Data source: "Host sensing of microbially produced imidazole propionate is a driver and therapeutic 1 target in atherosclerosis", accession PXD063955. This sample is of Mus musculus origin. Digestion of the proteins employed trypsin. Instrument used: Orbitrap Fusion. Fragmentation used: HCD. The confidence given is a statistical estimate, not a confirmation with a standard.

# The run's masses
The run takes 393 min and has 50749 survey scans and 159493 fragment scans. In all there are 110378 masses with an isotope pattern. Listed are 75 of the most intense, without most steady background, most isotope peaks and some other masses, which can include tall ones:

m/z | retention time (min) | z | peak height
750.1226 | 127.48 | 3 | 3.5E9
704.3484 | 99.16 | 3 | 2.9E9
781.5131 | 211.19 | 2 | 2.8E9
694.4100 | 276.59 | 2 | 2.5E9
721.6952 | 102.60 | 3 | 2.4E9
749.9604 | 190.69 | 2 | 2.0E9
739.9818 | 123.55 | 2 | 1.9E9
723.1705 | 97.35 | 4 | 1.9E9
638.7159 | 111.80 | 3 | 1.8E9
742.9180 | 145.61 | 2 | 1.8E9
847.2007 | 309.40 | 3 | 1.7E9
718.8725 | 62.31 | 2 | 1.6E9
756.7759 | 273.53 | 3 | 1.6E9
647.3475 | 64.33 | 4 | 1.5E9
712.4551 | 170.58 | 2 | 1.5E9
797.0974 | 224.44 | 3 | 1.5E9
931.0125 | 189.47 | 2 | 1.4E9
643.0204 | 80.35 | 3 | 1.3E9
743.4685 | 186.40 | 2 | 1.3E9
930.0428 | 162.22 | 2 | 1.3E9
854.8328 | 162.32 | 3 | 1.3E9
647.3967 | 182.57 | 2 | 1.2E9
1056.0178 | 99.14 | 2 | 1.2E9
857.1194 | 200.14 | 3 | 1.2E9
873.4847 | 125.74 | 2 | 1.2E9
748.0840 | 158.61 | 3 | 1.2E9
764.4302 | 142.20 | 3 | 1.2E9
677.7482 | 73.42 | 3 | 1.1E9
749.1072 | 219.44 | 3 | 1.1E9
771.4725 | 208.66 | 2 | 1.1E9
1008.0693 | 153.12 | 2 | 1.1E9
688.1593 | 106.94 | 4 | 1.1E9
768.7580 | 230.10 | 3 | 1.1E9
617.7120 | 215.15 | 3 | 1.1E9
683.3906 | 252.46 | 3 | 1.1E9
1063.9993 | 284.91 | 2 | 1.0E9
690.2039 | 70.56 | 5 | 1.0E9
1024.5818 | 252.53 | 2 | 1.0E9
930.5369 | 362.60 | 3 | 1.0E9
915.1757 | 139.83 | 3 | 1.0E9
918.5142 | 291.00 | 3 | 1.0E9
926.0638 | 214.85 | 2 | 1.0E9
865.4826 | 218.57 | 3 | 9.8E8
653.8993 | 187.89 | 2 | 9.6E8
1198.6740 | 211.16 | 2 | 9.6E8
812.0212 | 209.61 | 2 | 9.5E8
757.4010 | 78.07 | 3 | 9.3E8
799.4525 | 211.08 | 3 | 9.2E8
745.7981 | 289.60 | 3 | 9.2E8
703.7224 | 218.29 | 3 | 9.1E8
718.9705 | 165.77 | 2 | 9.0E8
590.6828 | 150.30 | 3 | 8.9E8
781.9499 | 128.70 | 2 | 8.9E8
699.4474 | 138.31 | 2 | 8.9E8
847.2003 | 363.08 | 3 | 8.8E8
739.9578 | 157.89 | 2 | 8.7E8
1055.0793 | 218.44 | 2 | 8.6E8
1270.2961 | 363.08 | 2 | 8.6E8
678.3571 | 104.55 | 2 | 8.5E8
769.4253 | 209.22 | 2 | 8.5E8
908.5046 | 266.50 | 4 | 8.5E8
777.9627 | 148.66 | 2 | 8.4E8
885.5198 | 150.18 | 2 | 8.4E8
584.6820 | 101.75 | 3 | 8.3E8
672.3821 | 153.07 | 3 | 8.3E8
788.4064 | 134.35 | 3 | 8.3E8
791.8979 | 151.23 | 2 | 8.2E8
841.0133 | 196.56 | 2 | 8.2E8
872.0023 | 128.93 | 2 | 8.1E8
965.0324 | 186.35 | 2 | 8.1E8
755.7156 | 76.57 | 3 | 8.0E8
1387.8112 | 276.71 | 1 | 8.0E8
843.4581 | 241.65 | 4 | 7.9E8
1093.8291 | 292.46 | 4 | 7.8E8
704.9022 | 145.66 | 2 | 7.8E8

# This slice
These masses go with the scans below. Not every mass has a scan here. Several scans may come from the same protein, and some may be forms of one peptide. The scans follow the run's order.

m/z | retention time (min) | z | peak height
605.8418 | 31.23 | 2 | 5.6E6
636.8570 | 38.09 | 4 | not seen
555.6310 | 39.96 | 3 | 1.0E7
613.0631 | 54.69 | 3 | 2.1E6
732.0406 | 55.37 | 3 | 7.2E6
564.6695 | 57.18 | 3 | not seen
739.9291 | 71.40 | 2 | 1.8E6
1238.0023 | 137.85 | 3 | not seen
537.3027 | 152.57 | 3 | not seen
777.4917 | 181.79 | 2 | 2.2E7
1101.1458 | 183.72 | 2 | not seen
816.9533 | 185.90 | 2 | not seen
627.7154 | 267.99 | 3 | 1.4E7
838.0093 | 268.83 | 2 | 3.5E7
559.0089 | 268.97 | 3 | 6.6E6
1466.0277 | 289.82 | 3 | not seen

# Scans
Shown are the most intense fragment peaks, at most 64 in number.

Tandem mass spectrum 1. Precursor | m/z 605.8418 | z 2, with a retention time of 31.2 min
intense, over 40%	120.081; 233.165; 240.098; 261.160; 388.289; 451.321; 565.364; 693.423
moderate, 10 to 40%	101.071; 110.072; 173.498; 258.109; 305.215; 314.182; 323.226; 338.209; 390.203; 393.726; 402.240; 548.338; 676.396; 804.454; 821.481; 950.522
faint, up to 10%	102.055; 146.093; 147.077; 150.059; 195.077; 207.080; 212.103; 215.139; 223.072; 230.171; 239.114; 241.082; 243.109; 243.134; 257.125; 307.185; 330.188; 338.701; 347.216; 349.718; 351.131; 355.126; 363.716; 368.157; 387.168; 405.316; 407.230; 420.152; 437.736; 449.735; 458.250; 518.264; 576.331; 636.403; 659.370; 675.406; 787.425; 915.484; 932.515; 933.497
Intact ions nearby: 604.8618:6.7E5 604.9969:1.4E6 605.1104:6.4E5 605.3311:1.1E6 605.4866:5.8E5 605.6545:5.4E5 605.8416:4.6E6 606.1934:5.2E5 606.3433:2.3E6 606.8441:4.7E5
Interpreted peaks: none
Putative peptide: none found

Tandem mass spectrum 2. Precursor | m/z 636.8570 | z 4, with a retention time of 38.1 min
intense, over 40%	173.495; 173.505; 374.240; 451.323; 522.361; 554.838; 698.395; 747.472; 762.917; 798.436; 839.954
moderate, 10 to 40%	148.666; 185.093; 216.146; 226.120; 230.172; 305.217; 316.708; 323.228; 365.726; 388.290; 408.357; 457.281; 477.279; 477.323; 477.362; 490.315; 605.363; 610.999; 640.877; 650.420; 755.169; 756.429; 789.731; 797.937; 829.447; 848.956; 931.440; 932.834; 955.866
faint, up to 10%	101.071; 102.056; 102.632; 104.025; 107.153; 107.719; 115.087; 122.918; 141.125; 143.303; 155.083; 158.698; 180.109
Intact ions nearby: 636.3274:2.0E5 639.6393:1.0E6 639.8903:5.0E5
Interpreted peaks:
451.323: y1 +K(+304.21)
522.361: y2 +A
650.420: y3 +Q
747.472: y4 +P
374.240: y4(2+)
490.315: b3(2+) +(+304.21)-K(+304.21)QN
554.838: b4(2+) +E
605.363: b5(2+) +T
640.877: b6(2+) +A
698.395: b7(2+) +D
762.917: b8(2+) +E
798.436: b9(2+) +A
848.956: b10(2+) +T
365.726: y4-NH3(2+)
839.954: b10-H2O(2+)
226.120: internal-PQ
101.071: immonium Q
102.056: immonium E
305.217: cleaved tag
Putative peptide: (+304.21)-K(+304.21)QNETADEATTPQAK(+304.21) [confident]
From: Nucleolar and coiled-body phosphoprotein 1 (Nolc1, E9Q5C9)

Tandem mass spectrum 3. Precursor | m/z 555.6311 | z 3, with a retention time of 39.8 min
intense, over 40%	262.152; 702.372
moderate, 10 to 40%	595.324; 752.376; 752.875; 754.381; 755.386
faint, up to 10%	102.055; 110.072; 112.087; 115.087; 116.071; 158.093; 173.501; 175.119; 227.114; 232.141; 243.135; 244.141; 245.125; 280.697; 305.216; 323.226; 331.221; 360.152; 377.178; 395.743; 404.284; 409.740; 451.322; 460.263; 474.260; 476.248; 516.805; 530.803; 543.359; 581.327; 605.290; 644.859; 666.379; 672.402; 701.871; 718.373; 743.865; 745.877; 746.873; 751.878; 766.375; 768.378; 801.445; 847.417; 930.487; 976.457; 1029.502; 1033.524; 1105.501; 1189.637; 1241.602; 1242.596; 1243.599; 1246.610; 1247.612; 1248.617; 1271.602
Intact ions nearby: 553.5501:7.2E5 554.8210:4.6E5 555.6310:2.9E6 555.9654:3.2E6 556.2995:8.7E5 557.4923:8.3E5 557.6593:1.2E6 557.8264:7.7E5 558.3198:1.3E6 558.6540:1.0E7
Interpreted peaks:
175.119: y1 +R
262.152: y2 +S
377.178: y3 +D
476.248: y4 +V
605.290: y5 +E
718.373: y6 +I
847.417: y7 +E
976.457: y8 +E
1105.501: y9 +E
404.284: b1 +(+304.21)-V
280.697: b2(2+) +R
409.740: b4(2+) +EE
474.260: b5(2+) +E
530.803: b6(2+) +I
1189.637: b7 +E
595.324: b7(2+)
644.859: b8(2+) +V
702.372: b9(2+) +D
158.093: y1-NH3
244.141: y2-H2O
245.125: y2-NH3
360.152: y3-NH3
1243.599: y10-H2O
543.359: b2-NH3
672.402: b3-NH3
801.445: b4-NH3
930.487: b5-NH3
243.135: internal-EI
102.055: immonium E
112.087: immonium R-NH3
305.216: cleaved tag
Putative peptide: (+304.21)-VREEEIEVDSR [confident]
From: Nucleolar and coiled-body phosphoprotein 1 (Nolc1, E9Q5C9)

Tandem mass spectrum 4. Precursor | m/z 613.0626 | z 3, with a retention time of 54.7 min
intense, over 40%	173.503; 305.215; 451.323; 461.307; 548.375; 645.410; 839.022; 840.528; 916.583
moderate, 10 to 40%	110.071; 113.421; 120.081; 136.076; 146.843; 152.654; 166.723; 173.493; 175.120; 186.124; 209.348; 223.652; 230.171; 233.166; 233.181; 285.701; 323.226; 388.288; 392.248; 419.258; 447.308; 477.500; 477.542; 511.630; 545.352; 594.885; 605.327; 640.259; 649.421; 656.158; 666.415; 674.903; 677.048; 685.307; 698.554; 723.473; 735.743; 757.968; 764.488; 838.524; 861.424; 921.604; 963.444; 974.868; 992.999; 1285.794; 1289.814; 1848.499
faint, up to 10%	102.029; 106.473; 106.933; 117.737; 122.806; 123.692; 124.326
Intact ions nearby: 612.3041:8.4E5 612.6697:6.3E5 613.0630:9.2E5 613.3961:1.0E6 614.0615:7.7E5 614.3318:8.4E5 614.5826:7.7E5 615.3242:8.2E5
Interpreted peaks:
451.323: y1 +K(+304.21)
548.375: y2 +P
649.421: y3 +T
916.583: y6 +PAV
723.473: y8(2+) +PK(+304.21)
392.248: b1 +(+304.21)-S
921.604: b3 +PK(+304.21)
461.307: b3(2+)
545.352: b5(2+) +PA
594.885: b6(2+) +V
1289.814: b7 +T
645.410: b7(2+)
305.215: cleaved tag
Putative peptide: (+304.21)-SPK(+304.21)PAVTPK(+304.21) [confident]
From: Nucleolar and coiled-body phosphoprotein 1 (Nolc1, E9Q5C9)

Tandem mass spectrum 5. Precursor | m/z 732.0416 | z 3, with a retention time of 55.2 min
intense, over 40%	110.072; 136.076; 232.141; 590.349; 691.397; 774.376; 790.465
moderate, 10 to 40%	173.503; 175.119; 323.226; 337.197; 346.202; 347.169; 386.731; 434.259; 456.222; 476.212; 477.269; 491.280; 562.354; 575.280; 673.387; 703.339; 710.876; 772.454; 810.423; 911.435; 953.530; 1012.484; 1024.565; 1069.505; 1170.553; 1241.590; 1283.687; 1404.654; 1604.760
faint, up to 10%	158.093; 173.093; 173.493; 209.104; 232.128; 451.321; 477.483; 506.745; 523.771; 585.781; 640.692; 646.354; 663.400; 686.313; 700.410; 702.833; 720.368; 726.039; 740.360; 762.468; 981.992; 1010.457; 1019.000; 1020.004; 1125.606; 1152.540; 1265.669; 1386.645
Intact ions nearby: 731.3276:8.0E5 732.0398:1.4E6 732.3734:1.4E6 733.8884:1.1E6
Interpreted peaks:
175.119: y1 +R
232.141: y2 +G
347.169: y3 +D
476.212: y4 +E
575.280: y5 +V
703.339: y6 +Q
774.376: y7 +A
911.435: y8 +H
456.222: y8(2+)
1012.484: y9 +T
506.745: y9(2+)
1069.505: y10 +G
1170.553: y11 +T
585.781: y11(2+)
1241.590: y12 +A
1404.654: y13 +Y
702.833: y13(2+)
1604.760: y15 +TV
434.259: b1 +(+304.21)-E
491.280: b2 +G
590.349: b3 +V
691.397: b4 +T
790.465: b5 +V
953.530: b6 +Y
1024.565: b7 +A
1125.606: b8 +T
1283.687: b10 +GT
710.876: b11(2+) +H
810.423: b13(2+) +AQ
981.992: b16(2+) +VED
158.093: y1-NH3
686.313: y6-NH3
1152.540: y11-H2O
1386.645: y13-H2O
673.387: b4-H2O
772.454: b5-H2O
1265.669: b10-H2O
562.354: a3
663.400: a4
762.468: a5
726.039: prec-H2O(3+)
173.093: internal-AT
209.104: internal-HA
110.072: immonium H
136.076: immonium Y
Putative peptide: (+304.21)-EGVTVYATGTHAQVEDGR [confident]
From: Pyrroline-5-carboxylate reductase 1, mitochondrial (Pycr1, Q922W5)

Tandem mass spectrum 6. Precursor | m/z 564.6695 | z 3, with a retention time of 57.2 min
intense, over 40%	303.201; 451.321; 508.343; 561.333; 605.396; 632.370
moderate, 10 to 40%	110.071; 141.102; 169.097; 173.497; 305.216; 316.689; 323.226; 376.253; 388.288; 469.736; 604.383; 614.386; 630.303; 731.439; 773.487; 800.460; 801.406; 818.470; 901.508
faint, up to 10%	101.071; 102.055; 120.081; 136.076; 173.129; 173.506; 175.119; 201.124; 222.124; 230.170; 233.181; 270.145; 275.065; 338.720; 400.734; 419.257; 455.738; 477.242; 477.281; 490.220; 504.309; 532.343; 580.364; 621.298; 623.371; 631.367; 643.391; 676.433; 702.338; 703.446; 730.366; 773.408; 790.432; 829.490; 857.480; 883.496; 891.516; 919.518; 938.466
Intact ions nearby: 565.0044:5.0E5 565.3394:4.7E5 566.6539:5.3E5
Interpreted peaks:
451.321: y1 +K(+304.21)
508.343: y2 +G
605.396: y3 +P
303.201: y3(2+)
676.433: y4 +A
338.720: y4(2+)
773.487: y5 +P
376.253: b1 +(+304.21)-A
504.309: b3 +AG
561.333: b4 +G
632.370: b5 +A
731.439: b6 +V
818.470: b7 +S
919.518: b8 +T
800.460: b7-H2O
901.508: b8-H2O
703.446: a6
141.102: internal-PA-CO
169.097: internal-PA
270.145: internal-TPA
305.216: cleaved tag
Putative peptide: (+304.21)-AAGGAVSTPAPGK(+304.21) [confident]
From: Nucleolar and coiled-body phosphoprotein 1 (Nolc1, E9Q5C9)

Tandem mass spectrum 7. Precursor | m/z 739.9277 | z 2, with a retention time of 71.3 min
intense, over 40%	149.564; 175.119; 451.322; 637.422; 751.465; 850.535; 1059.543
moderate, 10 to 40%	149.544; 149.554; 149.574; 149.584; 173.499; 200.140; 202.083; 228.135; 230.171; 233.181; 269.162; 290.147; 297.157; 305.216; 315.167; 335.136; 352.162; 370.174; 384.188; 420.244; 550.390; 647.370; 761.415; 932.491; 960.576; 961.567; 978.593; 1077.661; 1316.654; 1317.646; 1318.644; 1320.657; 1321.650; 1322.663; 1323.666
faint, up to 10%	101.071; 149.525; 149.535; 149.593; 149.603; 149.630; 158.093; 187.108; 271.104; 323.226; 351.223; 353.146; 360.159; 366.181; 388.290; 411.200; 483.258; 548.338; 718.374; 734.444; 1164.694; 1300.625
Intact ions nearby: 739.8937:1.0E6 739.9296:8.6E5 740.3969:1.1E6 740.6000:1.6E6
Interpreted peaks:
451.322: y1 +K(+304.21)
550.390: y2 +V
637.422: y3 +S
751.465: y4 +N
850.535: y5 +V
978.593: y6 +Q
1077.661: y7 +V
1164.694: y8 +S
202.083: b3 +GGS
315.167: b4 +I
734.444: y4-NH3
960.576: y6-H2O
961.567: y6-NH3
297.157: b4-H2O
384.188: b5-H2O
483.258: b6-H2O
101.071: immonium Q
305.216: cleaved tag
Putative peptide: GGSISVQVNSVK(+304.21) [confident]
From: Nucleolar and coiled-body phosphoprotein 1 (Nolc1, E9Q5C9)

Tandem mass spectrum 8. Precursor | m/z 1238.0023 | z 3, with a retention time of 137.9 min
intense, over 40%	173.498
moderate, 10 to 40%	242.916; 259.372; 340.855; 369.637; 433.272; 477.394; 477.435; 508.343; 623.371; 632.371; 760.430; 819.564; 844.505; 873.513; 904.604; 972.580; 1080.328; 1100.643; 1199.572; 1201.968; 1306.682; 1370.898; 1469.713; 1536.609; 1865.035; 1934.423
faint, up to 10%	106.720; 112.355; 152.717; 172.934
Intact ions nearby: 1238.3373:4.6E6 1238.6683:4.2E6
Interpreted peaks: none
Putative peptide: none found

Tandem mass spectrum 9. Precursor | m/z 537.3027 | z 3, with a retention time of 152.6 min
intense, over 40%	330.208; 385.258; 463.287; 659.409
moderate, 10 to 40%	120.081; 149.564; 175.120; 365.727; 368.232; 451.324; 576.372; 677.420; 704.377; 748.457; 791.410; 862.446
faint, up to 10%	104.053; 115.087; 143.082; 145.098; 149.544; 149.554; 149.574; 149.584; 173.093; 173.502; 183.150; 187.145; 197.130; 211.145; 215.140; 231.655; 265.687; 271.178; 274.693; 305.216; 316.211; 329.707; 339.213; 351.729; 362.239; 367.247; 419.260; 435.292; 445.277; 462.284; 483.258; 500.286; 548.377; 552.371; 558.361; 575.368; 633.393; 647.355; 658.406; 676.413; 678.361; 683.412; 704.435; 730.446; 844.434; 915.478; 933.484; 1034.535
Interpreted peaks:
175.120: y1 +R
385.258: y3 +PL
500.286: y4 +D
647.355: y5 +F
704.377: y6 +G
791.410: y7 +S
862.446: y8 +A
933.484: y9 +A
1034.535: y10 +T
362.239: b1 +(+304.21)-G
463.287: b2 +T
576.372: b3 +I
677.420: b4 +T
748.457: b5 +A
271.178: y2-NH3
367.247: y3-H2O
368.232: y3-NH3
483.258: y4-NH3
844.434: y8-H2O
915.478: y9-H2O
445.277: b2-H2O
558.361: b3-H2O
659.409: b4-H2O
730.446: b5-H2O
435.292: a2
548.377: a3
115.087: internal-AA-CO
143.082: internal-AA
145.098: internal-TA-CO
173.093: internal-TA
183.150: internal-PL-CO
187.145: internal-TI-CO
197.130: internal-TI-H2O
211.145: internal-PL
215.140: internal-TI
120.081: immonium F
305.216: cleaved tag
Putative peptide: (+304.21)-GTITAASGFDPLR [confident]
From: Annexin A11 (Anxa11, P97384)

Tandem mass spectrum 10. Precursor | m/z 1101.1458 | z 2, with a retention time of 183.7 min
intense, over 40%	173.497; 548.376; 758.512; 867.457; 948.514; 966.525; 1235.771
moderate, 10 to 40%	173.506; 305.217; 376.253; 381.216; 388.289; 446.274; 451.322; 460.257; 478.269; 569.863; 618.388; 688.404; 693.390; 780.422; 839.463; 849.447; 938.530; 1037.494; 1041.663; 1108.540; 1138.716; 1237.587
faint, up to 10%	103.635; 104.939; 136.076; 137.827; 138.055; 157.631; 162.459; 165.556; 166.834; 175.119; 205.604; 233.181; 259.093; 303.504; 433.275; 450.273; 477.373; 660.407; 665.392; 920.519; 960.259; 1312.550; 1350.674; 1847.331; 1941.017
Interpreted peaks:
451.322: y1 +K(+304.21)
548.376: y2 +P
758.512: y4 +PL
1041.663: y7 +PSV
1138.716: y8 +P
569.863: y8(2+)
1235.771: y9 +P
618.388: y9(2+)
376.253: b1 +(+304.21)-A
433.275: b2 +G
693.390: b4 +PY
780.422: b5 +S
867.457: b6 +S
966.525: b7 +V
849.447: b6-H2O
948.514: b7-H2O
665.392: a4
839.463: a6
938.530: a7
381.216: internal-SVPP
478.269: internal-PPPSV
136.076: immonium Y
305.217: cleaved tag
Putative peptide: (+304.21)-AGPYSSVPPPSVPLPK(+304.21) [confident]
From: Nucleolar and coiled-body phosphoprotein 1 (Nolc1, E9Q5C9)

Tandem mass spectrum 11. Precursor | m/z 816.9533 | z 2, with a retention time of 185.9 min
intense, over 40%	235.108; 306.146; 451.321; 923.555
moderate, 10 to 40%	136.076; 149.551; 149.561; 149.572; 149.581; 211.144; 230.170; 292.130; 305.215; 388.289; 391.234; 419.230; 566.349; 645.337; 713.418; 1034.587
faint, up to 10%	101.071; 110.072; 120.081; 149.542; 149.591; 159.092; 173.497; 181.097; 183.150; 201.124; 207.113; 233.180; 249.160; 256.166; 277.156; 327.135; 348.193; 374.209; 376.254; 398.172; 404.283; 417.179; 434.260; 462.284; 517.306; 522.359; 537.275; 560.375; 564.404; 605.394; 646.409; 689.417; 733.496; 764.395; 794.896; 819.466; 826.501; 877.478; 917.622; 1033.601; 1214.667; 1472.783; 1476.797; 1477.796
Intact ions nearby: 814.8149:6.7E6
Interpreted peaks:
451.321: y1 +K(+304.21)
566.349: y2 +D
713.418: y3 +F
826.501: y4 +L
923.555: y5 +P
462.284: y5(2+)
1214.667: y7 +YQ
235.108: b2 +YA
306.146: b3 +A
419.230: b4 +L
1033.601: y6-H2O
1034.587: y6-NH3
517.306: y6-H2O(2+)
207.113: a2
391.234: a4
183.150: internal-PL-CO
211.144: internal-PL
249.160: internal-LY-CO
256.166: internal-AAL
277.156: internal-LY
292.130: internal-YQ
348.193: internal-ALY
101.071: immonium Q
120.081: immonium F
136.076: immonium Y
305.215: cleaved tag
Putative peptide: YAALYQPLFDK(+304.21) [confident]
From: Nucleosome assembly protein 1-like 4 (Nap1l4, Q78ZA7)

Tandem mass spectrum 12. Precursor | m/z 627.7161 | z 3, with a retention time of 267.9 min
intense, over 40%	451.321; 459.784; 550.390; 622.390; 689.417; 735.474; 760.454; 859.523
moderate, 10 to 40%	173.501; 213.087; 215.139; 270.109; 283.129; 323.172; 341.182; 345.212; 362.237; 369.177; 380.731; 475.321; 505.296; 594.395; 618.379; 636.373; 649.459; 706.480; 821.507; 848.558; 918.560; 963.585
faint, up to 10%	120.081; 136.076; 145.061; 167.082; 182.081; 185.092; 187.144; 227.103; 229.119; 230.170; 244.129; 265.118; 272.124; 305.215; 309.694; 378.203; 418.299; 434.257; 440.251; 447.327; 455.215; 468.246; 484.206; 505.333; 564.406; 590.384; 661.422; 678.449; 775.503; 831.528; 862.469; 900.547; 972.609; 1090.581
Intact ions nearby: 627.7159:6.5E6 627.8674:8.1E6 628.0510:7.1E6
Interpreted peaks:
451.321: y1 +K(+304.21)
550.390: y2 +V
649.459: y3 +V
706.480: y4 +G
821.507: y5 +N(+0.98)
918.560: y6 +P
459.784: y6(2+)
760.454: y11(2+)
362.237: b1 +(+304.21)-G
475.321: b2 +L
622.390: b3 +F
735.474: b4 +I
848.558: b5 +I
963.585: b6 +D
447.327: a2
594.395: a3
185.092: internal-DP-CO
213.087: internal-DP
229.119: internal-ID
270.109: internal-PN(+0.98)G
272.124: internal-N(+0.98)GV
369.177: internal-PN(+0.98)GV
468.246: internal-PN(+0.98)GVV
120.081: immonium F
305.215: cleaved tag
Putative peptide: (+304.21)-GLFIIDPN(+0.98)GVVK(+304.21) [confident]
From: Thioredoxin-dependent peroxide reductase, mitochondrial (Prdx3, P20108)

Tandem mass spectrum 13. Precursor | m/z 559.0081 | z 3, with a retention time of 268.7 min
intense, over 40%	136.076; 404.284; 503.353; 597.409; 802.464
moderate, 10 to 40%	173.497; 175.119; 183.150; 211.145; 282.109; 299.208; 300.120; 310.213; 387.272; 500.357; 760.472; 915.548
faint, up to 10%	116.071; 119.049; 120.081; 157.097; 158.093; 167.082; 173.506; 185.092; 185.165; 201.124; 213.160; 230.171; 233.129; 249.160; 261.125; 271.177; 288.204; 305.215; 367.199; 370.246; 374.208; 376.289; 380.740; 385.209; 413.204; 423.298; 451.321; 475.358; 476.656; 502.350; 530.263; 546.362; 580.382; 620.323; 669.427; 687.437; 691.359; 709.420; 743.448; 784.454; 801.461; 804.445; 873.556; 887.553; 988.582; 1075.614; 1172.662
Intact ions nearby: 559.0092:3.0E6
Interpreted peaks:
175.119: y1 +R
288.204: y2 +L
387.272: y3 +V
500.357: y4 +L
597.409: y5 +P
299.208: y5(2+)
760.472: y6 +Y
380.740: y6(2+)
873.556: y7 +L
988.582: y8 +D
1075.614: y9 +S
1172.662: y10 +P
404.284: b1 +(+304.21)-V
503.353: b2 +V
687.437: b4 +PS
802.464: b5 +D
915.548: b6 +L
158.093: y1-NH3
271.177: y2-NH3
370.246: y3-NH3
580.382: y5-NH3
743.448: y6-NH3
669.427: b4-H2O
784.454: b5-H2O
376.289: a1
475.358: a2
887.553: a6
157.097: internal-PS-CO
167.082: internal-PS-H2O
183.150: internal-PL-CO
185.092: internal-PS
185.165: internal-LV-CO
211.145: internal-PL
213.160: internal-LV
233.129: internal-YP-CO
261.125: internal-YP
282.109: internal-PSD-H2O
300.120: internal-PSD
310.213: internal-PLV
374.208: internal-LYP
413.204: internal-PSDL
423.298: internal-PLVL
136.076: immonium Y
305.215: cleaved tag
Putative peptide: (+304.21)-VVPSDLYPLVLR [confident]
From: Nucleolar and coiled-body phosphoprotein 1 (Nolc1, E9Q5C9)

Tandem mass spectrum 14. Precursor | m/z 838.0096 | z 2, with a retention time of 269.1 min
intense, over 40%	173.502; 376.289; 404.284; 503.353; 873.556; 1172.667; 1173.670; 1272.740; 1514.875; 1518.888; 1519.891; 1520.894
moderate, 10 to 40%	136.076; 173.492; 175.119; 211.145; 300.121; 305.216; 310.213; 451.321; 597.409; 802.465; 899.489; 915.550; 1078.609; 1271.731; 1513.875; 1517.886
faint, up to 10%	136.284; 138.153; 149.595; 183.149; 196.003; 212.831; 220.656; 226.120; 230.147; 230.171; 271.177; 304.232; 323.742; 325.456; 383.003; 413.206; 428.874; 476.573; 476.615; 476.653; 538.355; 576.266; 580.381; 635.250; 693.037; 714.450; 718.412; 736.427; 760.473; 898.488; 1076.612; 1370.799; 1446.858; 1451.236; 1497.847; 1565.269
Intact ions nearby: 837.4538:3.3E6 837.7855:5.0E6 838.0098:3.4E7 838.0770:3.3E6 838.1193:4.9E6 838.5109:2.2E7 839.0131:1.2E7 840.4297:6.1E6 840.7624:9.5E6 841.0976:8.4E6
The same neutral mass as scan 13, at another charge and at about the same time. The peaks in common include scan 13's b2, b5, b6, y1, y5, y6, y7 and y10.
Interpreted peaks:
175.119: y1 +R
597.409: y5
760.473: y6 +Y
873.556: y7 +L
1172.667: y10 +PSD
1271.731: y11 +V
404.284: b1 +(+304.21)-V
503.353: b2 +V
802.465: b5 +PSD
915.550: b6 +L
1078.609: b7 +Y
271.177: y2-NH3
580.381: y5-NH3
376.289: a1
300.121: internal-PSD
310.213: internal-PLV
413.206: internal-PSDL
576.266: internal-PSDLY
136.076: immonium Y
305.216: cleaved tag
Putative peptide: (+304.21)-VVPSDLYPLVLR [confident]
From: Nucleolar and coiled-body phosphoprotein 1 (Nolc1, E9Q5C9)

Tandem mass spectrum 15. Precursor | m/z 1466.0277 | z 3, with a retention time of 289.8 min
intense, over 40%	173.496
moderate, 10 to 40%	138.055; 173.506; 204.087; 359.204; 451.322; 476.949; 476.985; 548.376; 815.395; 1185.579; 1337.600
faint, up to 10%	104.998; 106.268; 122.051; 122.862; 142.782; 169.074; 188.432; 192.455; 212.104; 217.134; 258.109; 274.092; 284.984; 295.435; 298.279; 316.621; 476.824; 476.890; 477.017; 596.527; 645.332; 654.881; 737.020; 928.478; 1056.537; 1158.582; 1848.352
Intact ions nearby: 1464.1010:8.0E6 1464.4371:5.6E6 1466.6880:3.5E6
Interpreted peaks:
359.204: y3 +PSR
645.332: y6 +GTQ
1337.600: y14
1848.352: y36(2+)
815.395: b4
928.478: b5 +I
1056.537: b6 +Q
1185.579: b7 +E
Putative peptide: (+304.21)-MYTDIQEPMLNAAQEQFGGNPFATVGSSSTSGEGTQPSR with an M+1 precursor [tentative]
From: Ubiquilin-2 (Ubqln2, Q9QZM0), if the peptide is right

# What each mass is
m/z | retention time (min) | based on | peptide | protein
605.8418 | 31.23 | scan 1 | no label | -
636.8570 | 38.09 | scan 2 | (+304.21)-K(+304.21)QNETADEATTPQAK(+304.21) | Nolc1
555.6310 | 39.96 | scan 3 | (+304.21)-VREEEIEVDSR | Nolc1
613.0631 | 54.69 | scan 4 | (+304.21)-SPK(+304.21)PAVTPK(+304.21) | Nolc1
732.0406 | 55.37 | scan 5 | (+304.21)-EGVTVYATGTHAQVEDGR | Pycr1
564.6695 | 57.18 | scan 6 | (+304.21)-AAGGAVSTPAPGK(+304.21) | Nolc1
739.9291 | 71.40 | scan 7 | GGSISVQVNSVK(+304.21) | Nolc1
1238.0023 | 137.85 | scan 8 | no label | -
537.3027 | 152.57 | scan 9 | (+304.21)-GTITAASGFDPLR | Anxa11
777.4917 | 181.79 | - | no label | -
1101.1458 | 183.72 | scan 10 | (+304.21)-AGPYSSVPPPSVPLPK(+304.21) | Nolc1
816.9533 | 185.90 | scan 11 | YAALYQPLFDK(+304.21) | Nap1l4
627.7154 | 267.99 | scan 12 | (+304.21)-GLFIIDPN(+0.98)GVVK(+304.21) | Prdx3
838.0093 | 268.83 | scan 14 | (+304.21)-VVPSDLYPLVLR | Nolc1
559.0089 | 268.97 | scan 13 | (+304.21)-VVPSDLYPLVLR | Nolc1
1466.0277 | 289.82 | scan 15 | (+304.21)-MYTDIQEPMLNAAQEQFGGNPFATVGSSSTSGEGTQPSR with an M+1 precursor (uncertain) | Ubqln2, if the peptide is right

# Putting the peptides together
- Scans 2, 3, 4, 6, 7, 10, 13 and 14: 7 peptides of Nucleolar and coiled-body phosphoprotein 1 (Nolc1, E9Q5C9). These scans cover residues 9-20, 295-310, 394-402, 497-509, 590-604, 631-641 and 687-698 of its 702 residues.